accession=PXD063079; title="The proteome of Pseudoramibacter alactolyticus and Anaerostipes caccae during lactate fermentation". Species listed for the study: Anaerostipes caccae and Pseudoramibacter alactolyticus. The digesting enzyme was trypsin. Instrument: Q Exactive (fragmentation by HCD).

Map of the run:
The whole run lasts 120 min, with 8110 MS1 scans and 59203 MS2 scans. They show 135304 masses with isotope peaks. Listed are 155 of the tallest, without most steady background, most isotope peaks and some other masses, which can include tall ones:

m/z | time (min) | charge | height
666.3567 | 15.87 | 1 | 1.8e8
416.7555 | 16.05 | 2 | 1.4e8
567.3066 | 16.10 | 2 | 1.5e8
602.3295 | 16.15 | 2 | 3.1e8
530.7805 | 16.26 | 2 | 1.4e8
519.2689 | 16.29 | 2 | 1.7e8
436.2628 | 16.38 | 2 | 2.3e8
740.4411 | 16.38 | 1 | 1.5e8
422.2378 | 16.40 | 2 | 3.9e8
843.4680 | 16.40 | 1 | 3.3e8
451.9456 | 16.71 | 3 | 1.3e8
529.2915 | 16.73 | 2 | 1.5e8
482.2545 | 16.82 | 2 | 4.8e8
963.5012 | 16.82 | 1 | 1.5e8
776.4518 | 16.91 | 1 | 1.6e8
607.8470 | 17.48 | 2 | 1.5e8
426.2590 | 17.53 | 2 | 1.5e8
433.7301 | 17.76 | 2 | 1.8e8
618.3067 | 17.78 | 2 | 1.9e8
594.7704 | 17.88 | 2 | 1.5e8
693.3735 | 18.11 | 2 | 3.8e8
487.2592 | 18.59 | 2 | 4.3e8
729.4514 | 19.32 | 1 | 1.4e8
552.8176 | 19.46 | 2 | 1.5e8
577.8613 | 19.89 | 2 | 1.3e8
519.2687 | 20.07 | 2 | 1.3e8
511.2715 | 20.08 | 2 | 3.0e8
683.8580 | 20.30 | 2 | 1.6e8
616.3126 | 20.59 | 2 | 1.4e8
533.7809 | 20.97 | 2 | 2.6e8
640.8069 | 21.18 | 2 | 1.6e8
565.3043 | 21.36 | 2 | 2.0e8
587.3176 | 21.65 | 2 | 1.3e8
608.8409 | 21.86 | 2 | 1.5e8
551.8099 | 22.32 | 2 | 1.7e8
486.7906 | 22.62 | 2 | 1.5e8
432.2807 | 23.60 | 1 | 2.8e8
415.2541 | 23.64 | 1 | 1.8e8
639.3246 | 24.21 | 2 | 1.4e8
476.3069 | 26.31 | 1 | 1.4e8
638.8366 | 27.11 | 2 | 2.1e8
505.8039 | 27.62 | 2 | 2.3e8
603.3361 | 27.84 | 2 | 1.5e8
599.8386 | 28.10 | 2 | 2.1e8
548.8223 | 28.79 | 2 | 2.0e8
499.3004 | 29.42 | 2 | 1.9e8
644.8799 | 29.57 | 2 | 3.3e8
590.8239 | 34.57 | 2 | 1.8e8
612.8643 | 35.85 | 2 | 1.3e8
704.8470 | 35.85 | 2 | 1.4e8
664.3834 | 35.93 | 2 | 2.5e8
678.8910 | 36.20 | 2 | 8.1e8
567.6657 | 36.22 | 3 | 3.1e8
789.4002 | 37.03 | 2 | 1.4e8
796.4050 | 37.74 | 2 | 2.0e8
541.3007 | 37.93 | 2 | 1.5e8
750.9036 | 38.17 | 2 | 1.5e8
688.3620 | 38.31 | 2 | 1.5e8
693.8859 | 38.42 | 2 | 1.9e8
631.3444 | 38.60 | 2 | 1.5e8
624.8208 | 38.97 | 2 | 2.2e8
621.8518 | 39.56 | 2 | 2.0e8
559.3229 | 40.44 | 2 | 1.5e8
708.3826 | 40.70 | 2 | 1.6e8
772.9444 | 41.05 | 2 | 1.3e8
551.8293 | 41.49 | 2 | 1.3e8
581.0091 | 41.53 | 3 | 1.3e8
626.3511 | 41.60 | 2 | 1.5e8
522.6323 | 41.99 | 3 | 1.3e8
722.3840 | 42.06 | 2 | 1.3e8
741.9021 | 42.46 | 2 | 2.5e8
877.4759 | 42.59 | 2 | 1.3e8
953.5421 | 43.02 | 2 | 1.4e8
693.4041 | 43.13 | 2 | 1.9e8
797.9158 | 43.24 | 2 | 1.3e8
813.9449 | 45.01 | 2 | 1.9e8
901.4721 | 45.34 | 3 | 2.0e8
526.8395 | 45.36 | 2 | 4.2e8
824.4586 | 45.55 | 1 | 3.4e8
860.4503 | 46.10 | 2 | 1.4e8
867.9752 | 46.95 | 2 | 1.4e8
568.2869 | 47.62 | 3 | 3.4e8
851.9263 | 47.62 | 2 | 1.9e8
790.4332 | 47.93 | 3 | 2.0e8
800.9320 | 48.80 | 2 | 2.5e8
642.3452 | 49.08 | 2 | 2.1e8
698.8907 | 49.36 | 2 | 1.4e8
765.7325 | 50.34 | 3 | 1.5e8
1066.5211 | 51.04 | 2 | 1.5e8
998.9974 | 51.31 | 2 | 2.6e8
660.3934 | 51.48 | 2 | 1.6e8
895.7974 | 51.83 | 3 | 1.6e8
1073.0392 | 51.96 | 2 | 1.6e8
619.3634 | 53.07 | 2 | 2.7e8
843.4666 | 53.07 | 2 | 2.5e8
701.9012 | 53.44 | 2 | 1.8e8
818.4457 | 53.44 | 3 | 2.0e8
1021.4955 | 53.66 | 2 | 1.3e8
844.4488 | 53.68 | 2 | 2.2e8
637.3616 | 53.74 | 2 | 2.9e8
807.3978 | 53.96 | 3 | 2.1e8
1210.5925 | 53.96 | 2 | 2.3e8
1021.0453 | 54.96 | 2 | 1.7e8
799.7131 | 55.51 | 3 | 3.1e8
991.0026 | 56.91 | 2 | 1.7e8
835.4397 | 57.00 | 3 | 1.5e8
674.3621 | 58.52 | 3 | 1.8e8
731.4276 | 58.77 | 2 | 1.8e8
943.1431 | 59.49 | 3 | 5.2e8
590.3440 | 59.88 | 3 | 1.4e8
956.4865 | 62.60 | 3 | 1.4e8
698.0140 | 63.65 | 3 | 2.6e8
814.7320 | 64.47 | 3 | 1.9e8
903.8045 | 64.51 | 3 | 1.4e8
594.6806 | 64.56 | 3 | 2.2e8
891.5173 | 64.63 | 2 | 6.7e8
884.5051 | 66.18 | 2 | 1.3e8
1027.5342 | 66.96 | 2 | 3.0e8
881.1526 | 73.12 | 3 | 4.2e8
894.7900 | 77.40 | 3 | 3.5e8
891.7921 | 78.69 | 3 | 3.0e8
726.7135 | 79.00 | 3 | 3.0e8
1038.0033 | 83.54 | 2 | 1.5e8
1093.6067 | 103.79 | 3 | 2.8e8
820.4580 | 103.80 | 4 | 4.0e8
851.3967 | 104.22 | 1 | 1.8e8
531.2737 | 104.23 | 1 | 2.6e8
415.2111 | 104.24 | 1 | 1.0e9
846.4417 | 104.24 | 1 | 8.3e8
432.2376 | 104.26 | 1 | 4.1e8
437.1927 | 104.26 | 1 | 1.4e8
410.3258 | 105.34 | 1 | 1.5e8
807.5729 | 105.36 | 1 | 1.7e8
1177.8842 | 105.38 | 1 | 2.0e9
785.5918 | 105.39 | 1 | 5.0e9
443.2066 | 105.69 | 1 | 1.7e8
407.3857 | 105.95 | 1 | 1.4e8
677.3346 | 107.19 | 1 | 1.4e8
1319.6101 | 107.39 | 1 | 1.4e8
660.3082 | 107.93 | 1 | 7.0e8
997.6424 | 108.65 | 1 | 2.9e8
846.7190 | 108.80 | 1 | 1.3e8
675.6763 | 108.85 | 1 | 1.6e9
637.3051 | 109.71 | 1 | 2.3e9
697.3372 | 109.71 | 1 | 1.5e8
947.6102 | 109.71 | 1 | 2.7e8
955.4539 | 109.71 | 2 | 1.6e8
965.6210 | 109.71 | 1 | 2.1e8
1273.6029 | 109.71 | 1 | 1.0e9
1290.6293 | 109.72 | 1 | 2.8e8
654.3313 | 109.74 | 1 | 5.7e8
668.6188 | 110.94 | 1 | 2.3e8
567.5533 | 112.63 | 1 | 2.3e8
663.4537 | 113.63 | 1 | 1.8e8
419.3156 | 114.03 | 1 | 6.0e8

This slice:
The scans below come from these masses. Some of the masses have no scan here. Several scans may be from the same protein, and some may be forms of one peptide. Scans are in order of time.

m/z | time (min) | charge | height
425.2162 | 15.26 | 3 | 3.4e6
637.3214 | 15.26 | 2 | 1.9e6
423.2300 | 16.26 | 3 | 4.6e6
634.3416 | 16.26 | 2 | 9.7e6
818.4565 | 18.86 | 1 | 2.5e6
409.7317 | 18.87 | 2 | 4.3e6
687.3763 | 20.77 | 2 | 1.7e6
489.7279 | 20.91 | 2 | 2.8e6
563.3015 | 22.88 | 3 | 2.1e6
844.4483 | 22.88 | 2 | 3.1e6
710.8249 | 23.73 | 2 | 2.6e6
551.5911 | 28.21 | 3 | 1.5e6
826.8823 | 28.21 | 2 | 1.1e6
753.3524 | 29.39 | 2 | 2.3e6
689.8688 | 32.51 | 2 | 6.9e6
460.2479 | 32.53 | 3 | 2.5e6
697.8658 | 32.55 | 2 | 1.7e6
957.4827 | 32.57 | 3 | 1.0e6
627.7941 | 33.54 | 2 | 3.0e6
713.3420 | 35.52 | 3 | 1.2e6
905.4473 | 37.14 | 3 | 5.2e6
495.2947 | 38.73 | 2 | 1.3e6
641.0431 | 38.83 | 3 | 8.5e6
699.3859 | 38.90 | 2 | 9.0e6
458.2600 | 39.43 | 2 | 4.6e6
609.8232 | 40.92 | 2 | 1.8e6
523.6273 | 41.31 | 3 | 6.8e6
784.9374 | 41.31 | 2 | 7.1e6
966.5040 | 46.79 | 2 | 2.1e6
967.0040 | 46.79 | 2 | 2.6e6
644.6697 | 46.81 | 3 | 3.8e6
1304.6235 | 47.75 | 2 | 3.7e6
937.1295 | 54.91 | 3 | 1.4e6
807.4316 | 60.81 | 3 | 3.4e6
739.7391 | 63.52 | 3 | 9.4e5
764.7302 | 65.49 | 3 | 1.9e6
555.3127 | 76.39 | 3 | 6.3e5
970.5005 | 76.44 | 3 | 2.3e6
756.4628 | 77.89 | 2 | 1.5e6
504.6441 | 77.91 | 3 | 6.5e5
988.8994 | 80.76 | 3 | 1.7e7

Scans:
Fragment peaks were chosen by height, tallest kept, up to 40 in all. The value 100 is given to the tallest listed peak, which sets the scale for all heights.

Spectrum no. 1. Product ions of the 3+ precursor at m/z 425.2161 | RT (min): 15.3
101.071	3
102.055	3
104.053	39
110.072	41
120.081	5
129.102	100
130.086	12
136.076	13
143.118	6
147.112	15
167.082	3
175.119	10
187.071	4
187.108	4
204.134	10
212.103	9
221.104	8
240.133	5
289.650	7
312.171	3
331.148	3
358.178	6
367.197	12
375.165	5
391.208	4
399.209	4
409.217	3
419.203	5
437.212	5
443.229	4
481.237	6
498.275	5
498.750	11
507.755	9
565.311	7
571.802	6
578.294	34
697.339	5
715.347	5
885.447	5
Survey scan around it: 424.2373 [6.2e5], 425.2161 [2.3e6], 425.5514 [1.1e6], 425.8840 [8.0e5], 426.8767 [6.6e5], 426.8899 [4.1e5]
Matched peaks: {"Imm-E": 102.055, "Imm-M": 104.053, "Imm-H": 110.072, "y1-18": 129.102, "y1-17": 130.086, "Imm-Y": 136.076, "y1": 147.112, "EG internal": 187.071, "y2-17": 187.108, "y2": 204.134, "PN internal": 212.103, "y5(2+)": 289.650, "y6(2+)": 358.178, "y3": 367.197, "PNY internal": 375.165, "EGIH internal": 437.212, "y8(2+)": 443.229, "y4": 481.237, "y9-18(2+)": 498.750, "y9(2+)": 507.755, "y10(2+)": 571.802, "y5": 578.294, "y6": 715.347, "y8": 885.447}
Ranking: {"MKEGIHPNYGK": 0.99}

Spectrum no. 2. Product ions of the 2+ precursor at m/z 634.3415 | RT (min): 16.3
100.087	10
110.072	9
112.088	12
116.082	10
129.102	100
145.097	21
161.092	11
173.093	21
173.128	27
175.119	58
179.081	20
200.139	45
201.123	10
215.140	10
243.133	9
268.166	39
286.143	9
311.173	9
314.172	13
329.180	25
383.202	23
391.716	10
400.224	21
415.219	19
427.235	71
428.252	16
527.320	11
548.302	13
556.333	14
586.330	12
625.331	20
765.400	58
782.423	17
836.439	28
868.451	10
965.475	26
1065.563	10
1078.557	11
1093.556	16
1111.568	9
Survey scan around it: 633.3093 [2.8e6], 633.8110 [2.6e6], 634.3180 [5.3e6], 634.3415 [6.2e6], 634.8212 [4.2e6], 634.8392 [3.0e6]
Matched peaks: {"Imm-R-17": 112.088, "a2": 145.097, "b2": 173.093, "y1": 175.119, "TL internal": 215.140, "LE internal": 243.133, "b3-18": 268.166, "LEA internal": 314.172, "y3-17": 383.202, "y6(2+)": 391.716, "y3": 400.224, "b4": 415.219, "y7(2+)": 427.235, "y9(2+)": 548.302, "y4": 556.333, "p-18(2+)": 625.331, "y6-17": 765.400, "y6": 782.423, "y7-17": 836.439, "b8": 868.451, "y8-17": 965.475, "a10": 1065.563, "y9-17": 1078.557, "b10": 1093.556}
Ranking: {"ATLEAPERPQR": 0.99}

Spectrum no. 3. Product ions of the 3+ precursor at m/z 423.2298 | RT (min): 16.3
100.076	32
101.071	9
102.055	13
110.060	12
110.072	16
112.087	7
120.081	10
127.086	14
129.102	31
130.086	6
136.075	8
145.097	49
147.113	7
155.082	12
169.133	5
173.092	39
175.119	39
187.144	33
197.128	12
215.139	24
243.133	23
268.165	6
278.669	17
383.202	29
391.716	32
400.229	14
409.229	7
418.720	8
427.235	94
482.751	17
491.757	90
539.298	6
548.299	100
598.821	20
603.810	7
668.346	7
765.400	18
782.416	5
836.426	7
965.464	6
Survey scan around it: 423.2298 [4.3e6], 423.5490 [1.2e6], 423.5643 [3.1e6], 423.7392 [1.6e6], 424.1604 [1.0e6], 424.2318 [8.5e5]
The same neutral mass as scan 2, at another charge and at about the same time. The peaks in common include scan 2's b2, y1, y3, y6(2+), y7(2+) and y9(2+).
Matched peaks: {"Imm-Q": 101.071, "Imm-E": 102.055, "Imm-R-17": 112.087, "a2": 145.097, "b2-18": 155.082, "b2": 173.092, "y1": 175.119, "TL-28 internal": 187.144, "TL-18 internal": 197.128, "TL internal": 215.139, "LE internal": 243.133, "b3-18": 268.165, "y4(2+)": 278.669, "y3-17": 383.202, "y6(2+)": 391.716, "y3": 400.229, "y7-17(2+)": 418.720, "y7(2+)": 427.235, "y8-18(2+)": 482.751, "y8(2+)": 491.757, "y9(2+)": 548.299, "y10(2+)": 598.821, "y5-17": 668.346, "y6-17": 765.400}
Ranking: {"ATLEAPERPQR": 0.99}

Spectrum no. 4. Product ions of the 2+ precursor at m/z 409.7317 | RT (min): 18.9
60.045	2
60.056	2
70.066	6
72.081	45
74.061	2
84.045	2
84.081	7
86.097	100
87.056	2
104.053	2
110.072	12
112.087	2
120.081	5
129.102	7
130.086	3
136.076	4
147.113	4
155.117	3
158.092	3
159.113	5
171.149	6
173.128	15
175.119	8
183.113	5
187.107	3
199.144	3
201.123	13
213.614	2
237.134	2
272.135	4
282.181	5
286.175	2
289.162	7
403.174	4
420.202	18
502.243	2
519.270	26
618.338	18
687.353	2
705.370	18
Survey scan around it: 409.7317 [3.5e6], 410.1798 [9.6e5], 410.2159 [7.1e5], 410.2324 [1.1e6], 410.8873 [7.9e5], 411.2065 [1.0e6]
Matched peaks: {"Imm-S": 60.045, "Imm-V": 72.081, "Imm-L/I": 86.097, "Imm-N": 87.056, "Imm-M": 104.053, "Imm-R-17": 112.087, "y1-17": 158.092, "SV-28 internal": 159.113, "VV-28 internal": 171.149, "a2": 173.128, "y1": 175.119, "b2-18": 183.113, "SV internal": 187.107, "VV internal": 199.144, "b2": 201.123, "y2-17": 272.135, "b3-18": 282.181, "SVV internal": 286.175, "y2": 289.162, "y3-17": 403.174, "y3": 420.202, "y4-17": 502.243, "y4": 519.270, "y5": 618.338, "y6-18": 687.353, "y6": 705.370}
Ranking: {"LSVVMNR": 0.99}

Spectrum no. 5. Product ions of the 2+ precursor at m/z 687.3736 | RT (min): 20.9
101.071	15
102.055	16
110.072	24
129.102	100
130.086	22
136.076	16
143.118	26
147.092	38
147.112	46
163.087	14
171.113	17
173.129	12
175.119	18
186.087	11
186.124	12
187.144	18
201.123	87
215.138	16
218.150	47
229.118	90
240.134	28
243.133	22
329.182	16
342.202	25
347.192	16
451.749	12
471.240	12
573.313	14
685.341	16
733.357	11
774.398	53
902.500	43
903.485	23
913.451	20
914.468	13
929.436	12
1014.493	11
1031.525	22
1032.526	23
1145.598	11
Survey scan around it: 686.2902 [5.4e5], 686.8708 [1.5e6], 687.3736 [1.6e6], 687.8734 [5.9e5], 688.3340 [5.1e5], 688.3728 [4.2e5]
Matched peaks: {"Imm-Q": 101.071, "Imm-E": 102.055, "y1-18": 129.102, "y1-17": 130.086, "y1": 147.112, "GQ internal": 186.087, "KG internal": 186.124, "a2": 201.123, "LE-28 internal": 215.138, "y2": 218.150, "b2": 229.118, "LE internal": 243.133, "y3-18": 329.182, "b3": 342.202, "y3": 347.192, "y8(2+)": 451.749, "b4": 471.240, "y7": 774.398, "y8": 902.500, "b8": 913.451, "y9-17": 1014.493, "y9": 1031.525, "y9 isotope": 1032.526}
Ranking: {"DLLEKGQEIEAK at M+1": 0.99}

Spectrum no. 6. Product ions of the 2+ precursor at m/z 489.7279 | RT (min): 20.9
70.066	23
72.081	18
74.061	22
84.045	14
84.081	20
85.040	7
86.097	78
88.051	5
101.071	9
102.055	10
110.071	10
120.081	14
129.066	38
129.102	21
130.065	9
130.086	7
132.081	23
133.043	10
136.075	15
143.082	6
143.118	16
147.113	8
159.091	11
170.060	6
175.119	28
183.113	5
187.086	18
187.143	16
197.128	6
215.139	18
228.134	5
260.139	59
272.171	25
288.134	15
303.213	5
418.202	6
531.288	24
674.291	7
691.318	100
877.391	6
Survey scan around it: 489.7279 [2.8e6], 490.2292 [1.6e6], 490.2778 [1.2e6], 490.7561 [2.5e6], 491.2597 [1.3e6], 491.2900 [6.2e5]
Matched peaks: {"a1": 74.061, "Imm-E-18": 84.045, "Imm-L/I": 86.097, "Imm-E": 102.055, "Imm-C(cam)": 133.043, "Imm-W": 159.091, "y1": 175.119, "LN internal": 228.134, "a2": 260.139, "b2": 288.134, "y3": 418.202, "y4": 531.288, "y5-17": 674.291, "y5": 691.318, "y6": 877.391}
Ranking: {"TWC(cam)LNER": 0.99}

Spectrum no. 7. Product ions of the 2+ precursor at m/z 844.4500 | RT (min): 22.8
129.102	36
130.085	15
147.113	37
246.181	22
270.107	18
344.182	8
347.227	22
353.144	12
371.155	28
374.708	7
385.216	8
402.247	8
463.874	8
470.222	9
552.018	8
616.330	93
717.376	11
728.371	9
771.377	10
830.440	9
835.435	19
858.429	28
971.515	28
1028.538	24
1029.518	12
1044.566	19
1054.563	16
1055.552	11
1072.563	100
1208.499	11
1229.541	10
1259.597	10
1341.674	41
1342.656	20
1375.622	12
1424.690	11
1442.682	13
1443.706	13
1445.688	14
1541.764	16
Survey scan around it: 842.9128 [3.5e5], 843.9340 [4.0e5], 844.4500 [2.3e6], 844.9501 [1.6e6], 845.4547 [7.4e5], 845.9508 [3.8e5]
Matched peaks: {"y1-18": 129.102, "y1-17": 130.085, "y1": 147.113, "y2": 246.181, "PGD internal": 270.107, "ELT internal": 344.182, "y3": 347.227, "TPGD internal": 371.155, "b3": 385.216, "PGDTV internal": 470.222, "y6": 616.330, "y7": 717.376, "a8": 830.440, "p-18(2+)": 835.435, "b8": 858.429, "b9": 971.515, "y10-17": 1029.518, "a10": 1044.566, "b10-18": 1054.563, "b10": 1072.563, "b13": 1341.674, "b14-18": 1424.690, "b15": 1541.764}
Ranking: {"RVESVASELTPGDTVK": 0.90}

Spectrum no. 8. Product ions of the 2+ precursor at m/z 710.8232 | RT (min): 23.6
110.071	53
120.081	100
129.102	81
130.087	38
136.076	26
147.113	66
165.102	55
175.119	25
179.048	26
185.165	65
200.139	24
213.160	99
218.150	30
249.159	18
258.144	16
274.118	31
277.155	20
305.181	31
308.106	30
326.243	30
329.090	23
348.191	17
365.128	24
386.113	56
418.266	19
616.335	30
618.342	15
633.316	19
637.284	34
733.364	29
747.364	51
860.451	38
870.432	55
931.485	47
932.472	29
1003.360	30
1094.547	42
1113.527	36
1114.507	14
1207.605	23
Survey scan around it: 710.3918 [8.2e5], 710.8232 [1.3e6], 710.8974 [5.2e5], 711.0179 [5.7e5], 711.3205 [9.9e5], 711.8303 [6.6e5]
Matched peaks: {"Imm-H": 110.071, "Imm-F": 120.081, "y1-18": 129.102, "y1-17": 130.087, "y1": 147.113, "y2-18": 200.139, "y2": 218.150, "y3": 305.181, "b2": 308.106, "b3": 365.128, "y4": 418.266, "y6": 618.342, "y11(2+)": 637.284, "y8": 870.432, "y10": 1113.527}
Ranking: {"FC(cam)GWHDAELSAK": 0.99}

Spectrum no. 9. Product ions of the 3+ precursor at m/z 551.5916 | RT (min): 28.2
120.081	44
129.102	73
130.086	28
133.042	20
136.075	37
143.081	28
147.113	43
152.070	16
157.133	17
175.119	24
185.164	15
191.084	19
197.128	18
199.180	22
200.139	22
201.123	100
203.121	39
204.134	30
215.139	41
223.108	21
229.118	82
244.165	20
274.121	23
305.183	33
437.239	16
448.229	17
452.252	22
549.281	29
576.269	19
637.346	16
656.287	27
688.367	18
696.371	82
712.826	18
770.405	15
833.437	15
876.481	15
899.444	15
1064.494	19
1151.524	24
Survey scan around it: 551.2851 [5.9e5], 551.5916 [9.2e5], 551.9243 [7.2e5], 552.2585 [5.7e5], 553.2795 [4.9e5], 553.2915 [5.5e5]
Matched peaks: {"Imm-F": 120.081, "y1-18": 129.102, "y1-17": 130.086, "Imm-C(cam)": 133.042, "y1": 147.113, "a2": 201.123, "y2": 204.134, "b2": 229.118, "IC(cam) internal": 274.121, "y3": 305.183, "y4": 452.252, "y10(2+)": 576.269, "y11(2+)": 656.287, "y6": 696.371, "y12(2+)": 712.826, "y7": 833.437, "y9": 1064.494, "y10": 1151.524}
Ranking: {"VEIC(cam)SAC(cam)HPFFTGK": 0.99}

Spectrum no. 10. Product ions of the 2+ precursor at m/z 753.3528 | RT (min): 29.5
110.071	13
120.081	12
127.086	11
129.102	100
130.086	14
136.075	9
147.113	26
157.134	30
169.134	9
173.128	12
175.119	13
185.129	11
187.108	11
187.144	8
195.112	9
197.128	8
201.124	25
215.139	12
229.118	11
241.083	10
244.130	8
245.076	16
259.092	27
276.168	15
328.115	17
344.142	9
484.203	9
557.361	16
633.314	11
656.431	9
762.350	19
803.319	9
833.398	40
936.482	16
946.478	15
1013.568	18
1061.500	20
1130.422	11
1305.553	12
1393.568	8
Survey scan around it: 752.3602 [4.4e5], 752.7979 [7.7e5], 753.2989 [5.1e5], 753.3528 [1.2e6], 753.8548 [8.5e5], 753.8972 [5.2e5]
Matched peaks: {"a2": 173.128, "y1": 175.119, "b2": 201.124, "y2": 276.168, "y5": 633.314, "y6": 762.350, "y7": 833.398, "y8": 946.478, "y9": 1061.500}
Ranking: {"LSDEDLAEIDETR": 0.99}

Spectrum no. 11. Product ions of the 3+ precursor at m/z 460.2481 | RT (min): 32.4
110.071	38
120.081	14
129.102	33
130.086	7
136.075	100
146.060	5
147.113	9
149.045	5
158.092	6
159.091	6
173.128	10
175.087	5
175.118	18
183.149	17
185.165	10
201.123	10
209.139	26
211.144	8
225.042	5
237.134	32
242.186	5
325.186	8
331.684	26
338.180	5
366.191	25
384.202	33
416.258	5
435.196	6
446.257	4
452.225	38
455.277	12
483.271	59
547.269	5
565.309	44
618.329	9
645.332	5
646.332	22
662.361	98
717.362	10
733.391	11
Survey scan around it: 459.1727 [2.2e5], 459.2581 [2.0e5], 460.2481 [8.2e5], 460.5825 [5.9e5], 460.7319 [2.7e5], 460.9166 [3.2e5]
Matched peaks: {"Imm-H": 110.071, "Imm-F": 120.081, "Imm-Y": 136.075, "y1-17": 158.092, "y1": 175.118, "PL-28 internal": 183.149, "a2": 209.139, "PL internal": 211.144, "b2": 237.134, "PLN internal": 325.186, "y5(2+)": 331.684, "y2": 338.180, "b3-18": 366.191, "b3": 384.202, "y3-17": 435.196, "y3": 452.225, "a4": 455.277, "b4": 483.271, "y4": 565.309, "y5-17": 645.332, "b5": 646.332, "y5": 662.361, "b6": 717.362, "y6": 733.391}
Ranking: {"HVFVYAPLNYR": 0.99}

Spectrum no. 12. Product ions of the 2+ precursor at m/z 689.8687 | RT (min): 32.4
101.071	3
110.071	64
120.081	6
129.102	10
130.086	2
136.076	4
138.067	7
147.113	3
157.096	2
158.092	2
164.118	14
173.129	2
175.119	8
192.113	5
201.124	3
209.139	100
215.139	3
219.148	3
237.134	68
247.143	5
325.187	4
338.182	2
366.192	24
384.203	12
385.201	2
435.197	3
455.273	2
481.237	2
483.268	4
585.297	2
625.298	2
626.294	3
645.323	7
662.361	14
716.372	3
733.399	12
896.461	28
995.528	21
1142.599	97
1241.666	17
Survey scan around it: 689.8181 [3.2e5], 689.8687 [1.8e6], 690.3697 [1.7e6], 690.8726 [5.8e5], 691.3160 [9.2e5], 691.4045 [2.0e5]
The same neutral mass as scan 11, at another charge and at about the same time. The peaks in common include that scan's b2, b3, b4, y1, y2, y5 and y6.
Matched peaks: {"Imm-H": 110.071, "Imm-F": 120.081, "Imm-Y": 136.076, "y1-17": 158.092, "y1": 175.119, "a2": 209.139, "VF-28 internal": 219.148, "b2": 237.134, "VF internal": 247.143, "PLN internal": 325.187, "y2": 338.182, "b3-18": 366.192, "b3": 384.203, "y3-17": 435.197, "a4": 455.273, "b4": 483.268, "y5": 662.361, "y6-17": 716.372, "y6": 733.399, "y7": 896.461, "y8": 995.528, "y9": 1142.599, "y10": 1241.666}
Ranking: {"HVFVYAPLNYR": 0.99}

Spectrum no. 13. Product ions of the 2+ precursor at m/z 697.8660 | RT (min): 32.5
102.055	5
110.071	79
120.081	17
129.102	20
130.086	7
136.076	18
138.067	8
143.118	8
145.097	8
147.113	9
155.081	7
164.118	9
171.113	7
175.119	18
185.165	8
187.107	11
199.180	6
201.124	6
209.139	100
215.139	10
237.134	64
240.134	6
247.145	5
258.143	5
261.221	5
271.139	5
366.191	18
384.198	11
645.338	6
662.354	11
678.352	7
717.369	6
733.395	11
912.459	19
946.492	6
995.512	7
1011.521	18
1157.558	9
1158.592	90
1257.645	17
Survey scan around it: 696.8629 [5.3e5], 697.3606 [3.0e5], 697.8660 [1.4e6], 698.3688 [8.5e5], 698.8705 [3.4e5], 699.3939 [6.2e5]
Against scan 12, the neutral mass is about 15.99 Da heavier. Shared peaks include that scan's b2, b3 and y1. Shifted by that mass: scan 12's y5 to 678.352, y7 to 912.459, y8 to 1011.521, y9 to 1158.592, y10 to 1257.645.
Matched peaks: {"Imm-H": 110.071, "Imm-F": 120.081, "Imm-Y": 136.076, "y1": 175.119, "a2": 209.139, "b2": 237.134, "VF internal": 247.145, "b3-18": 366.191, "b3": 384.198, "y5": 678.352, "b6": 717.369, "y7": 912.459, "y8": 1011.521, "y9": 1158.592, "y10": 1257.645}
Ranking: {"HVFVYAP(ox)LNYR": 0.70, "none of these": 0.30}

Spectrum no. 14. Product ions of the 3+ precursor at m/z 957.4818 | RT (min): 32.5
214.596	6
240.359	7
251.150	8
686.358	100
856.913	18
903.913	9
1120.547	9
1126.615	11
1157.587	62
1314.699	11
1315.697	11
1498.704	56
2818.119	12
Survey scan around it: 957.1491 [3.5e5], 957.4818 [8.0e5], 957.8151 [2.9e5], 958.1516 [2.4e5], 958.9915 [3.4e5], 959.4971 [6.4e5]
Matched peaks: {"y11(2+)": 686.358, "y14(2+)": 856.913, "b11": 1157.587, "b14": 1498.704}
Ranking: {"RSFATTPPALDPEDPRNPALQEQYR at M+1": 0.60, "none of these": 0.40}

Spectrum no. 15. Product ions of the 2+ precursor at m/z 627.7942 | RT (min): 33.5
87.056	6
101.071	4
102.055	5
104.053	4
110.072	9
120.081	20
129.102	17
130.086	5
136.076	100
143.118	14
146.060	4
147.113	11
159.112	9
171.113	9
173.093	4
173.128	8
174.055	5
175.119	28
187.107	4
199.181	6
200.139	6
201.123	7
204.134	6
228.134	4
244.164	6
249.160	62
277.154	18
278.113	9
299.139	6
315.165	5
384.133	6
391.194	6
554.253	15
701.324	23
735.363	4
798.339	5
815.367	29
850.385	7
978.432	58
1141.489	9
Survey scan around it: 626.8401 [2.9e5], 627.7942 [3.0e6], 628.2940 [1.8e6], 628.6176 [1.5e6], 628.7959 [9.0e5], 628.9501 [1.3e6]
Matched peaks: {"Imm-N": 87.056, "Imm-F": 120.081, "Imm-Y": 136.076, "y1": 175.119, "a2": 249.160, "b2": 277.154, "YN internal": 278.113, "y3": 391.194, "b4": 554.253, "b5": 701.324, "y6-17": 798.339, "y6": 815.367, "y7": 978.432, "y8": 1141.489}
Ranking: {"LYYNFYTDR": 0.99}

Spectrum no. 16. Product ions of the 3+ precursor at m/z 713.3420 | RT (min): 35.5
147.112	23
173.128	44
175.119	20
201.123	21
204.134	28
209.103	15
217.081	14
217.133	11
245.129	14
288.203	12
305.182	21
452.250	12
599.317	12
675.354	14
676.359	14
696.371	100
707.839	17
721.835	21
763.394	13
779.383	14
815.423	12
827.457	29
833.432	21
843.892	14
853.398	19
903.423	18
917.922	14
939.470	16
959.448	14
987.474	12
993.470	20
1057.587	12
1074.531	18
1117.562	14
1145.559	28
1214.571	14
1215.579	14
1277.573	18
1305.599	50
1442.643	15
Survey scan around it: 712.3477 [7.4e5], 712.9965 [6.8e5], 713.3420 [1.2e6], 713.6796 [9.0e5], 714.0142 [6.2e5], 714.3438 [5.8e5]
Against scan 9, the neutral mass is about 485.25 Da heavier. The peaks in common include scan 9's y1, y2, y3, y4, y6 and y7.
Matched peaks: {"y1": 147.112, "y2": 204.134, "b2": 217.081, "PF-28 internal": 217.133, "PF internal": 245.129, "y3": 305.182, "y4": 452.250, "y5": 599.317, "y6": 696.371, "b12(2+)": 721.835, "y7-18": 815.423, "b7": 827.457, "y7": 833.432, "b14(2+)": 843.892, "b16-17(2+)": 959.448, "b8": 987.474, "y8": 993.470, "b9": 1074.531, "a10": 1117.562, "b10": 1145.559, "b11": 1305.599, "b12": 1442.643}
Ranking: {"SELRVEIC(cam)SAC(cam)HPFFTGK": 0.99}

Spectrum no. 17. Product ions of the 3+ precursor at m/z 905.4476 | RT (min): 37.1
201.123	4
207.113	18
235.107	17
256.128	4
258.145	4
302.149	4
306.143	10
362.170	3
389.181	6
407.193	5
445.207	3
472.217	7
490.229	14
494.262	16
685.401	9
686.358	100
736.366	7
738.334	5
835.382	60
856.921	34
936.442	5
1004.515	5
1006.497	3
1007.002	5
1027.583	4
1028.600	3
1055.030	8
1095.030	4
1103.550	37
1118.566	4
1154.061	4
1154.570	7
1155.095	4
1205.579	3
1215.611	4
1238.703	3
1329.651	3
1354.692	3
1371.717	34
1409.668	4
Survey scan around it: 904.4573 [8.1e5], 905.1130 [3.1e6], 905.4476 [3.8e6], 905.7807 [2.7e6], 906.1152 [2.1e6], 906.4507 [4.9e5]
Matched peaks: {"a2": 207.113, "b2": 235.107, "b3": 306.143, "y5(2+)": 362.170, "b4-18": 389.181, "b4": 407.193, "b5-18": 490.229, "PPALD internal": 494.262, "y11(2+)": 686.358, "y14(2+)": 856.921, "y8": 1004.515, "y17(2+)": 1006.497, "y17(2+) isotope": 1007.002, "y18(2+)": 1055.030, "y19-17(2+)": 1095.030, "y19(2+)": 1103.550, "y9": 1118.566, "y20(2+)": 1154.061, "y20(2+) isotope": 1154.570, "y11-17": 1354.692, "y11": 1371.717}
Ranking: {"SFATTPPALDPEDPRNPALQEQYR at M+1": 0.90}

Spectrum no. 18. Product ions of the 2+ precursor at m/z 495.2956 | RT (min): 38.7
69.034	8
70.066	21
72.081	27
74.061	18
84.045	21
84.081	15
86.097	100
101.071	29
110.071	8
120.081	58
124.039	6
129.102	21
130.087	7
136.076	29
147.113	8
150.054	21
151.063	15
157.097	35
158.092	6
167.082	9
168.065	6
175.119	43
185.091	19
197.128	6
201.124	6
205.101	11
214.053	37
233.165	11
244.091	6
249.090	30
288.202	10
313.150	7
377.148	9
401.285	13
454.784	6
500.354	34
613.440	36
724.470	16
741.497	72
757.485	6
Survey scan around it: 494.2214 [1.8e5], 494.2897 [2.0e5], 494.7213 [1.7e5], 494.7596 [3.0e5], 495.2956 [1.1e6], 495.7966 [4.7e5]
Matched peaks: {"Imm-V": 72.081, "a1": 74.061, "Imm-Q-17": 84.045, "Imm-L/I": 86.097, "Imm-Q": 101.071, "y1-17": 158.092, "y1": 175.119, "b2-64": 185.091, "b2": 249.090, "y2": 288.202, "b3-64": 313.150, "b3": 377.148, "y3": 401.285, "y4": 500.354, "y5": 613.440, "y6-17": 724.470, "y6": 741.497}
Ranking: {"TM(ox)QLVLLR": 0.99}

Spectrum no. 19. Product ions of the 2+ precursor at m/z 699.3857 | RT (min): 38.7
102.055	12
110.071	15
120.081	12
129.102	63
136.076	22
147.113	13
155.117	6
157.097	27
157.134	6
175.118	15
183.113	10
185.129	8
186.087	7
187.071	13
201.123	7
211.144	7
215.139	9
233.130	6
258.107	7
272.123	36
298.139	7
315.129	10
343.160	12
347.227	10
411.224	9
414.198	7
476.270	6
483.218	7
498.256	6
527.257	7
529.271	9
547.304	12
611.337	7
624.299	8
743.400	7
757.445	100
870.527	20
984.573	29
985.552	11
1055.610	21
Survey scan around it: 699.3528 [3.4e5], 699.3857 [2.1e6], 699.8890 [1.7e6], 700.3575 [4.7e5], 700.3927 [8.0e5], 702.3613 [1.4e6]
Matched peaks: {"Imm-E": 102.055, "a2": 129.102, "y1": 147.113, "b2": 157.097, "LA-28 internal": 157.134, "SL-18 internal": 183.113, "LA internal": 185.129, "AN internal": 186.087, "DA internal": 187.071, "SL internal": 201.123, "LP internal": 211.144, "DAA internal": 258.107, "b3": 272.123, "b4": 343.160, "y3": 347.227, "PLAE internal": 411.224, "b5": 414.198, "y4": 476.270, "PLAES internal": 498.256, "y5": 547.304, "PLAESL internal": 611.337, "b7-17": 624.299, "y7": 757.445, "y8": 870.527, "y9": 984.573, "y10": 1055.610}
Ranking: {"GVDAANLPLAESLK": 0.99}

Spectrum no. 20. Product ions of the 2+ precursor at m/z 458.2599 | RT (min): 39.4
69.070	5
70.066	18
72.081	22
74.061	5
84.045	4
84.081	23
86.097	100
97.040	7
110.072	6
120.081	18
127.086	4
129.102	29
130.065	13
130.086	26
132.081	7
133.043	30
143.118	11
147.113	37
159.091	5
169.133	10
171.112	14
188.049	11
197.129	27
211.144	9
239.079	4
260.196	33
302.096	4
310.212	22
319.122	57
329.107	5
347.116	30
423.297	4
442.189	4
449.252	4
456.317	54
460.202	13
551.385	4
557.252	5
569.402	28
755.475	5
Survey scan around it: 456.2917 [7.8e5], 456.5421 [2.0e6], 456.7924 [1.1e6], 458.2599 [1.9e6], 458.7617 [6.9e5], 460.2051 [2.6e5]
Matched peaks: {"Imm-P": 70.066, "Imm-V": 72.081, "Imm-K-17": 84.081, "Imm-L/I": 86.097, "y1-18": 129.102, "y1-17": 130.086, "a1": 133.043, "y1": 147.113, "Imm-W": 159.091, "PV-28 internal": 169.133, "PV internal": 197.129, "LP internal": 211.144, "y2": 260.196, "LPV internal": 310.212, "a2": 319.122, "b2-18": 329.107, "b2": 347.116, "LPVI internal": 423.297, "b3-18": 442.189, "p-18(2+)": 449.252, "y4": 456.317, "b3": 460.202, "b4": 557.252, "y5": 569.402, "y6": 755.475}
Ranking: {"C(cam)WLPVIK": 0.99}

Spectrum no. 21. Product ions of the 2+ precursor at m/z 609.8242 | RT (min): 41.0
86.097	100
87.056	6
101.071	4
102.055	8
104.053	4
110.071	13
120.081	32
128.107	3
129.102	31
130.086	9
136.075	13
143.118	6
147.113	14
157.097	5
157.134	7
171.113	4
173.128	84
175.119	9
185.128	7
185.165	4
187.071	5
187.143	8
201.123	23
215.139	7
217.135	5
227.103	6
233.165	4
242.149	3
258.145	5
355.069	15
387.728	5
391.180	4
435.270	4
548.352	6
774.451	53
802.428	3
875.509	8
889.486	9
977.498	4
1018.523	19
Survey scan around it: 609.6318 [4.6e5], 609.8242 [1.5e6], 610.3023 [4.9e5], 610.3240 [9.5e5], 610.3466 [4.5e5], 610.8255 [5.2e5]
Matched peaks: {"Imm-L/I": 86.097, "Imm-E": 102.055, "Imm-F": 120.081, "a2": 173.128, "y1": 175.119, "b2": 201.123, "PE internal": 227.103, "y6(2+)": 387.728, "y3": 435.270, "y4": 548.352, "y6": 774.451, "y7": 889.486, "y8": 1018.523}
Ranking: {"SIEDPEIFLR": 0.99}

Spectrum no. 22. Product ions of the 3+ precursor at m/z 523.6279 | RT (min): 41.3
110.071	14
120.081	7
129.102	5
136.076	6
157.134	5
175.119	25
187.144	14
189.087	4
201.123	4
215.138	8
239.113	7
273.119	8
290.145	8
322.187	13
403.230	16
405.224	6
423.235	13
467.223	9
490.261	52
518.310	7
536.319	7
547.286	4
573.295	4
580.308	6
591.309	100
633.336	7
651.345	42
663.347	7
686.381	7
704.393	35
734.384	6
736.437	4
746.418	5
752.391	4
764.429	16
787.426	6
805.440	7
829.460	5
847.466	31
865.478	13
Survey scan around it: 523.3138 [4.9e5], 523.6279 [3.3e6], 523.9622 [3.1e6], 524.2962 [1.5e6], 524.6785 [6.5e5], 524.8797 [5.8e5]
Matched peaks: {"Imm-H": 110.071, "a2": 157.134, "y1": 175.119, "TL-28 internal": 187.144, "TS internal": 189.087, "SL internal": 201.123, "TL internal": 215.138, "HT internal": 239.113, "y2-17": 273.119, "y2": 290.145, "b3": 322.187, "y3": 403.230, "b4-18": 405.224, "b4": 423.235, "HTLD internal": 467.223, "y4": 490.261, "b5-18": 518.310, "b5": 536.319, "y5-18": 573.295, "y5": 591.309, "b6-18": 633.336, "b6": 651.345, "y6-18": 686.381, "y6": 704.393, "a7": 736.437, "b7-18": 746.418, "b7": 764.429, "y7-18": 787.426, "y7": 805.440, "b8-18": 847.466, "b8": 865.478}
Ranking: {"AIHTLDLTLTSLDR": 0.99}

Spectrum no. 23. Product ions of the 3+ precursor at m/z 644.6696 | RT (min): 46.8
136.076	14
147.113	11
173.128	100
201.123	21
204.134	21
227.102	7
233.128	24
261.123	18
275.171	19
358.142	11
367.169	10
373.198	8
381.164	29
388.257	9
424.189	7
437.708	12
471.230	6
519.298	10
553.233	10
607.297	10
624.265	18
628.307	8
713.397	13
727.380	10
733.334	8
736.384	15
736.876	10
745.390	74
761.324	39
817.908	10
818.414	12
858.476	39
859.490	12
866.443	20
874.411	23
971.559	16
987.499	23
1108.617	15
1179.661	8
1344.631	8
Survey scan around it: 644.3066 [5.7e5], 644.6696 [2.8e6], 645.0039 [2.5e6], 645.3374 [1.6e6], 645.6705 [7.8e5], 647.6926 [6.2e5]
Matched peaks: {"Imm-Y": 136.076, "y1": 147.113, "a2": 173.128, "b2": 201.123, "y2": 204.134, "PE internal": 227.102, "PY-28 internal": 233.128, "PY internal": 261.123, "y3": 275.171, "PEM internal": 358.142, "y7(2+)": 373.198, "y4": 388.257, "PYY internal": 424.189, "LPEM internal": 471.230, "y5": 519.298, "PYYE internal": 553.233, "PYYEA internal": 624.265, "y7-18": 727.380, "y13(2+)": 736.384, "y7": 745.390, "PYYEAH internal": 761.324, "y14(2+)": 817.908, "y14(2+) isotope": 818.414, "y8": 858.476, "y15(2+)": 866.443, "y9": 971.559, "y10": 1108.617, "y11": 1179.661}
Ranking: {"TVPYYEAHILPEMLAGK": 0.99}

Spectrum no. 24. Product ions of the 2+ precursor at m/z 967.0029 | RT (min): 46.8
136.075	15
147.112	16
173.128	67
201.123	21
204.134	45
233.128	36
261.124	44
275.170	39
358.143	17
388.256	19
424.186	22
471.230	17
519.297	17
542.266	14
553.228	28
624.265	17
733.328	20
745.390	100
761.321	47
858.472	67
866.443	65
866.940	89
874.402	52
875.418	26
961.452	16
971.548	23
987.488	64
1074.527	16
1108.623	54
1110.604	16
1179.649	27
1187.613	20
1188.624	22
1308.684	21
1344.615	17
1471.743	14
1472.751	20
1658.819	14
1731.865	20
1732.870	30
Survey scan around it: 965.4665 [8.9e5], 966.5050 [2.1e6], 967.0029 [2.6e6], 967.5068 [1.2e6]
Matched peaks: {"Imm-Y": 136.075, "y1": 147.112, "a2": 173.128, "b2": 201.123, "y2": 204.134, "PY-28 internal": 233.128, "PY internal": 261.124, "y3": 275.170, "PEM internal": 358.143, "y4": 388.256, "PYY internal": 424.186, "y5": 519.297, "PEMLA internal": 542.266, "PYYE internal": 553.228, "PYYEA internal": 624.265, "y7": 745.390, "PYYEAH internal": 761.321, "y8": 858.472, "y15(2+)": 866.443, "y15(2+) isotope": 866.940, "b8": 961.452, "y9": 971.548, "b9": 1074.527, "y10": 1108.623, "y11": 1179.649, "b10": 1187.613, "b10 isotope": 1188.624, "y12": 1308.684, "y13": 1471.743, "y13 isotope": 1472.751, "y15": 1731.865, "y15 isotope": 1732.870}
Ranking: {"TVPYYEAHILPEMLAGK at M+1": 0.99}

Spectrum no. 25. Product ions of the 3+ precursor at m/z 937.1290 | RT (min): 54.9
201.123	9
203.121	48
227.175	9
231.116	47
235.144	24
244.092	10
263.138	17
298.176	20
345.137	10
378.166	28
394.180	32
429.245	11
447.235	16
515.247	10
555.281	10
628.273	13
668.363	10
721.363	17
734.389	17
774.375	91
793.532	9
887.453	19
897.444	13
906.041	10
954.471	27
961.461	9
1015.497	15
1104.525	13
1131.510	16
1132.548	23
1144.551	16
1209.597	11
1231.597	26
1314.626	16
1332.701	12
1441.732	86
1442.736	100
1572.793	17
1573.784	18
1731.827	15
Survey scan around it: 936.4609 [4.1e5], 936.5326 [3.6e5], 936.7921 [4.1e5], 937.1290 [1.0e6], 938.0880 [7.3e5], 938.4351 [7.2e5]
Matched peaks: {"LS internal": 201.123, "a2": 203.121, "b2": 231.116, "VY-28 internal": 235.144, "GDA internal": 244.092, "VY internal": 263.138, "PLS internal": 298.176, "YVD internal": 378.166, "b3": 394.180, "y3": 447.235, "PLSEQ internal": 555.281, "PTEHY internal": 628.273, "PLSEQI internal": 668.363, "b6": 721.363, "y6": 774.375, "y18(2+)": 1015.497, "y10": 1231.597, "y12": 1441.732, "y12 isotope": 1442.736}
Ranking: {"MVYVDIGDATGLMPLSEQIPTEHYK at M+2": 0.90}

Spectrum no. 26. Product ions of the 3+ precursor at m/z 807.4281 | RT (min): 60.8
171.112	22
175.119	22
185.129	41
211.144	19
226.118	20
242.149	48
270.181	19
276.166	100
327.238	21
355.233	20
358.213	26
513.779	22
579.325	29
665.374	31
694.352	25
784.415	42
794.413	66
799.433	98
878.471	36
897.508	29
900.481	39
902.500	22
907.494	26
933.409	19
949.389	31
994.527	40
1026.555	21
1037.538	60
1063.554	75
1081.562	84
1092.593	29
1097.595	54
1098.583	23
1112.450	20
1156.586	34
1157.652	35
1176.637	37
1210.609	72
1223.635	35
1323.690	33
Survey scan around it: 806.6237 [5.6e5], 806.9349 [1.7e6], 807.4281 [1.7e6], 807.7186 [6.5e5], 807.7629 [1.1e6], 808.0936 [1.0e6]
Matched peaks: {"b2": 171.112, "AI internal": 185.129, "b9(2+)": 513.779, "y5": 665.374, "b7": 784.415, "y6": 794.413, "b16(2+)": 878.471, "b8": 897.508, "y7": 907.494, "y8": 994.527, "b9": 1026.555, "y9-18": 1063.554, "y9": 1081.562, "b10": 1097.595, "y10": 1210.609, "y11": 1323.690}
Ranking: {"GINKEELIEAIESSIEQAYRK": 0.99}

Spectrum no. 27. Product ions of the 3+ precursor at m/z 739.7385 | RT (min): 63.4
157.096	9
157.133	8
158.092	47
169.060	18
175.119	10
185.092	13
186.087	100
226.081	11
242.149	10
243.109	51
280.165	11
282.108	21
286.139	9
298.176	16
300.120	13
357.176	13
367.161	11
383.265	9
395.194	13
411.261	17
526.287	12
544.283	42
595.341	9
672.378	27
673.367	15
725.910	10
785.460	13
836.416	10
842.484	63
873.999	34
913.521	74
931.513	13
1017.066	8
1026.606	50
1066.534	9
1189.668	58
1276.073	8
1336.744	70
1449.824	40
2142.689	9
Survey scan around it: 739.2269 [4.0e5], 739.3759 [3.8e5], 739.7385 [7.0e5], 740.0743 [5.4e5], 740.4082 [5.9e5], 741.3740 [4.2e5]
Matched peaks: {"PS-28 internal": 157.096, "a2": 158.092, "b2-17": 169.060, "y1": 175.119, "PS internal": 185.092, "b2": 186.087, "b3-17": 226.081, "AGI internal": 242.149, "b3": 243.109, "PSI-18 internal": 280.165, "DPS-18 internal": 282.108, "GID internal": 286.139, "PSI internal": 298.176, "DPS internal": 300.120, "AGID internal": 357.176, "PSIL internal": 411.261, "y5": 544.283, "y11(2+)": 595.341, "y6": 672.378, "y7": 785.460, "y8": 842.484, "y16(2+)": 873.999, "y9": 913.521, "y17(2+)": 931.513, "y10": 1026.606, "y11": 1189.668, "y12": 1336.744, "y13": 1449.824}
Ranking: {"NAGIDPSILFYIAGIKPNASR": 0.99}

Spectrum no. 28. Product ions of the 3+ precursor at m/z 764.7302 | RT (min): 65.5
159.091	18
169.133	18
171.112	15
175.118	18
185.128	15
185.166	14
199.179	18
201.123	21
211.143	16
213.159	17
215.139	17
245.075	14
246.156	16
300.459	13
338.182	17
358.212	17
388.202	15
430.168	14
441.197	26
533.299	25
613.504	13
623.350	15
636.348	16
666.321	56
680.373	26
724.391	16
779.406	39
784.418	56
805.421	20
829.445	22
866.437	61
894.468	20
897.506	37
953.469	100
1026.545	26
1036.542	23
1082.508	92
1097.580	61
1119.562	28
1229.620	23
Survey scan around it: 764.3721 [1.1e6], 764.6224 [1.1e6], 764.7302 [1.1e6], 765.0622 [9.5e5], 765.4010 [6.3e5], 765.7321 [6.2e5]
Against scan 26, this peptide measures about 128.09 Da lighter. Recurring here: scan 26's b2, b7, b8, b9 and b10. Shifted by that mass: scan 26's y6 to 666.321 (y5 here), y7 to 779.406 (y6 here), y8 to 866.437 (y7 here), y9 to 953.469 (y8 here), y10 to 1082.508 (y9 here).
Matched peaks: {"b2": 171.112, "y1": 175.118, "AI internal": 185.128, "SI internal": 201.123, "y2": 338.182, "y5": 666.321, "y6": 779.406, "b7": 784.418, "b15-17(2+)": 805.421, "y7": 866.437, "b8": 897.506, "y8": 953.469, "b9": 1026.545, "y9": 1082.508, "b10": 1097.580}
Ranking: {"GINKEELIEAIESSIEQAYR": 0.99}

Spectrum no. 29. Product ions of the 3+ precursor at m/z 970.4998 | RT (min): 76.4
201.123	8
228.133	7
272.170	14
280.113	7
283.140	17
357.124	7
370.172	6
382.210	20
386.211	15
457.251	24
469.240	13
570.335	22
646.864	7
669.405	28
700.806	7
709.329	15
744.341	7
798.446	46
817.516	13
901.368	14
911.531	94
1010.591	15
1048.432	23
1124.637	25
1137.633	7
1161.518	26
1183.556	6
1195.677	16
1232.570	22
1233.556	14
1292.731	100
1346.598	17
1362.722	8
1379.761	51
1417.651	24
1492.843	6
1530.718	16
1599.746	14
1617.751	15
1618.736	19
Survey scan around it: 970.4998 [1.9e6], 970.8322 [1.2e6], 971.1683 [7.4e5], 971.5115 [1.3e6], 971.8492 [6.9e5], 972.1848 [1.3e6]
Matched peaks: {"LS internal": 201.123, "y2": 272.170, "PAN internal": 283.140, "SPAN internal": 370.172, "PANV internal": 382.210, "y3": 386.211, "y4": 457.251, "y5": 570.335, "y12(2+)": 646.864, "y6": 669.405, "b12-17(2+)": 700.806, "b12(2+)": 709.329, "y7": 798.446, "b7": 901.368, "y8": 911.531, "y9": 1010.591, "b8": 1048.432, "y10": 1124.637, "b9": 1161.518, "y11": 1195.677, "y12": 1292.731, "b11": 1346.598, "y13-17": 1362.722, "y13": 1379.761, "y14": 1492.843, "b13": 1530.718, "b14-18": 1599.746, "b14": 1617.751}
Ranking: {"YNEDIHEFIANALSPANVIEVLANPR": 0.99}

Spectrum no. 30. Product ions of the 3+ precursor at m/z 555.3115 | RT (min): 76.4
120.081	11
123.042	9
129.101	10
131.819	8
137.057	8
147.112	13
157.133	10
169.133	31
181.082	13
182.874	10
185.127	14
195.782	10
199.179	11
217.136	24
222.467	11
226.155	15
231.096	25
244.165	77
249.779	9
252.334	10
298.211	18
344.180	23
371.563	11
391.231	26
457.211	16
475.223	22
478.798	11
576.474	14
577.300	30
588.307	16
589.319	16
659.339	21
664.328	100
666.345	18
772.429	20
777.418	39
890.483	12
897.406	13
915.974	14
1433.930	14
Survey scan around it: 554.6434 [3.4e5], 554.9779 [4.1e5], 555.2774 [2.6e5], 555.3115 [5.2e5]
Matched peaks: {"Imm-F": 120.081, "y1-18": 129.101, "y1": 147.112, "IA-28 internal": 157.133, "IA internal": 185.127, "a2": 217.136, "y2-18": 226.155, "TE internal": 231.096, "y2": 244.165, "IIA internal": 298.211, "TEI internal": 344.180, "y3": 391.231, "b4-18": 457.211, "b4": 475.223, "y5": 577.300, "b5": 588.307, "y6": 664.328, "b7": 772.429, "y7": 777.418, "y8": 890.483}
Ranking: {"LMTEIIALISGEFPK at M+2": 0.99}

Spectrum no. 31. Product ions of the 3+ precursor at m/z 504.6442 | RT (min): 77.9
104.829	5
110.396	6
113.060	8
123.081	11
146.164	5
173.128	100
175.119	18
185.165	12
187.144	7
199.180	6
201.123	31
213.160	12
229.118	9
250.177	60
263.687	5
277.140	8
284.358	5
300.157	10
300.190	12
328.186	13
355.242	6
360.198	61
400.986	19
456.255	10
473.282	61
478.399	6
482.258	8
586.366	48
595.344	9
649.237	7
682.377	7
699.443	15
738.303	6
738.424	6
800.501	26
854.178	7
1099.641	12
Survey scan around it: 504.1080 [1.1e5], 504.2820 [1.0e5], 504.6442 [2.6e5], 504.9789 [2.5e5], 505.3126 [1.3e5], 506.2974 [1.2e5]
Matched peaks: {"a2": 173.128, "y1": 175.119, "IV-28 internal": 185.165, "b2": 201.123, "IV internal": 213.160, "ID internal": 229.118, "IDA internal": 300.157, "b3": 300.190, "VID internal": 328.186, "y3": 360.198, "y4-17": 456.255, "y4": 473.282, "y5": 586.366, "y6": 699.443, "y7": 800.501, "y10": 1099.641}
Ranking: {"SIVIDALTLILGQR": 0.99}

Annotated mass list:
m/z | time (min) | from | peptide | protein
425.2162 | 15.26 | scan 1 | MKEGIHPNYGK | rpmE
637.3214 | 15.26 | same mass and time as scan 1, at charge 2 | MKEGIHPNYGK | rpmE
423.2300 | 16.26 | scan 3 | ATLEAPERPQR | ispH
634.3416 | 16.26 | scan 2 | ATLEAPERPQR | ispH
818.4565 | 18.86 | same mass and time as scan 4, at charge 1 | LSVVMNR | Cytidylate kinase (E6MF70)
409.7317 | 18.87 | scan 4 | LSVVMNR | Cytidylate kinase (E6MF70)
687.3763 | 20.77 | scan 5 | DLLEKGQEIEAK at M+1 | ispH
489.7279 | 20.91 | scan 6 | TWC(cam)LNER | gpmA
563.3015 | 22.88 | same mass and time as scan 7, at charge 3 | RVESVASELTPGDTVK | ispH
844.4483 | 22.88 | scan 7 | RVESVASELTPGDTVK | ispH
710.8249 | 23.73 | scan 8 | FC(cam)GWHDAELSAK | gpmA
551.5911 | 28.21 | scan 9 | VEIC(cam)SAC(cam)HPFFTGK | rpmE
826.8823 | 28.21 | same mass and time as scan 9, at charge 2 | VEIC(cam)SAC(cam)HPFFTGK | rpmE
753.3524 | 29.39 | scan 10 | LSDEDLAEIDETR | Cytidylate kinase (E6MF70)
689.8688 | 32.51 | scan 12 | HVFVYAPLNYR | Cytidylate kinase (E6MF70)
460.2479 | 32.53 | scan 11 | HVFVYAPLNYR | Cytidylate kinase (E6MF70)
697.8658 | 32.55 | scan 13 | HVFVYAP(ox)LNYR (uncertain) | Cytidylate kinase (E6MF70), if the peptide is right
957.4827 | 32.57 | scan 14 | RSFATTPPALDPEDPRNPALQEQYR at M+1 (uncertain) | gpmA, if the peptide is right
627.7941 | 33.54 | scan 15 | LYYNFYTDR | Cytidylate kinase (E6MF70)
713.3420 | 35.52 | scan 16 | SELRVEIC(cam)SAC(cam)HPFFTGK | rpmE
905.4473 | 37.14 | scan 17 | SFATTPPALDPEDPRNPALQEQYR at M+1 | gpmA
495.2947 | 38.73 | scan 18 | TM(ox)QLVLLR | gpmA
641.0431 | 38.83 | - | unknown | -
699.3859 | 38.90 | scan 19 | GVDAANLPLAESLK | gpmA
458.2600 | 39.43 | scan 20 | C(cam)WLPVIK | gpmA
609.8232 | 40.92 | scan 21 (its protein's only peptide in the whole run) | SIEDPEIFLR | rfbB (rests on one peptide)
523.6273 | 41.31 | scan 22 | AIHTLDLTLTSLDR | gpmA
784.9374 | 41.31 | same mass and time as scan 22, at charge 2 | AIHTLDLTLTSLDR | gpmA
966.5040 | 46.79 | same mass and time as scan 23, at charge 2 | TVPYYEAHILPEMLAGK | gpmA
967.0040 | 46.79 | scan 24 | TVPYYEAHILPEMLAGK at M+1 | gpmA
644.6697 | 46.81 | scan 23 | TVPYYEAHILPEMLAGK | gpmA
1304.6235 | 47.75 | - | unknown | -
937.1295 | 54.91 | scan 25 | MVYVDIGDATGLMPLSEQIPTEHYK at M+2 | nusA
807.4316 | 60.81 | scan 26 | GINKEELIEAIESSIEQAYRK | nusA
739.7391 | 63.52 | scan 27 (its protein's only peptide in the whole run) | NAGIDPSILFYIAGIKPNASR | csd1 (rests on one peptide)
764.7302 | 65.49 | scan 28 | GINKEELIEAIESSIEQAYR | nusA
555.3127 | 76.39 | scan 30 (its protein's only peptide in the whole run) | LMTEIIALISGEFPK at M+2 | csd1 (rests on one peptide)
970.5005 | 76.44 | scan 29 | YNEDIHEFIANALSPANVIEVLANPR | nusA
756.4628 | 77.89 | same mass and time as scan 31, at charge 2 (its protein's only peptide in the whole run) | SIVIDALTLILGQR | recN (rests on one peptide)
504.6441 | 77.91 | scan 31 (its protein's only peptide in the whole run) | SIVIDALTLILGQR | recN (rests on one peptide)
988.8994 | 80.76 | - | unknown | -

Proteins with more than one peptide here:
- Scans 1, 9 and 16: 3 peptides of Large ribosomal subunit protein bL31 (rpmE, E6MEV1). These scans cover residues 1-11 and 29-46 of its 69 residues.
- Scans 2, 3, 5 and 7: 3 peptides of 4-hydroxy-3-methylbut-2-enyl diphosphate reductase (ispH, E6MGB2). These scans cover residues 535-546, 615-630 and 649-659 of its 728 residues.
- Scans 4, 10, 11, 12 and 15: 4 peptides of Cytidylate kinase (HMP0721_0653, E6MF70). These scans cover residues 45-57, 120-137 and 158-166 of its 199 residues. Scan 13 may belong here too.
- Scans 6, 8, 17, 18, 19, 20, 22, 23 and 24: 8 peptides of 2,3-bisphosphoglycerate-dependent phosphoglycerate mutase (gpmA, E6MHG1). These scans cover residues 2-9, 21-32, 62-89, 117-154 and 160-176 of its 249 residues. Scan 14 may belong here too.
- Scans 25, 26, 28 and 29: 4 peptides of Transcription termination/antitermination protein NusA (nusA, E6MF52). These scans cover residues 17-37, 149-173 and 275-300 of its 411 residues.
- Scans 27 and 30: 2 peptides of CRISPR-associated protein, Csd1 family (csd1, E6MI47). These scans cover residues 345-365 and 560-574 of its 600 residues.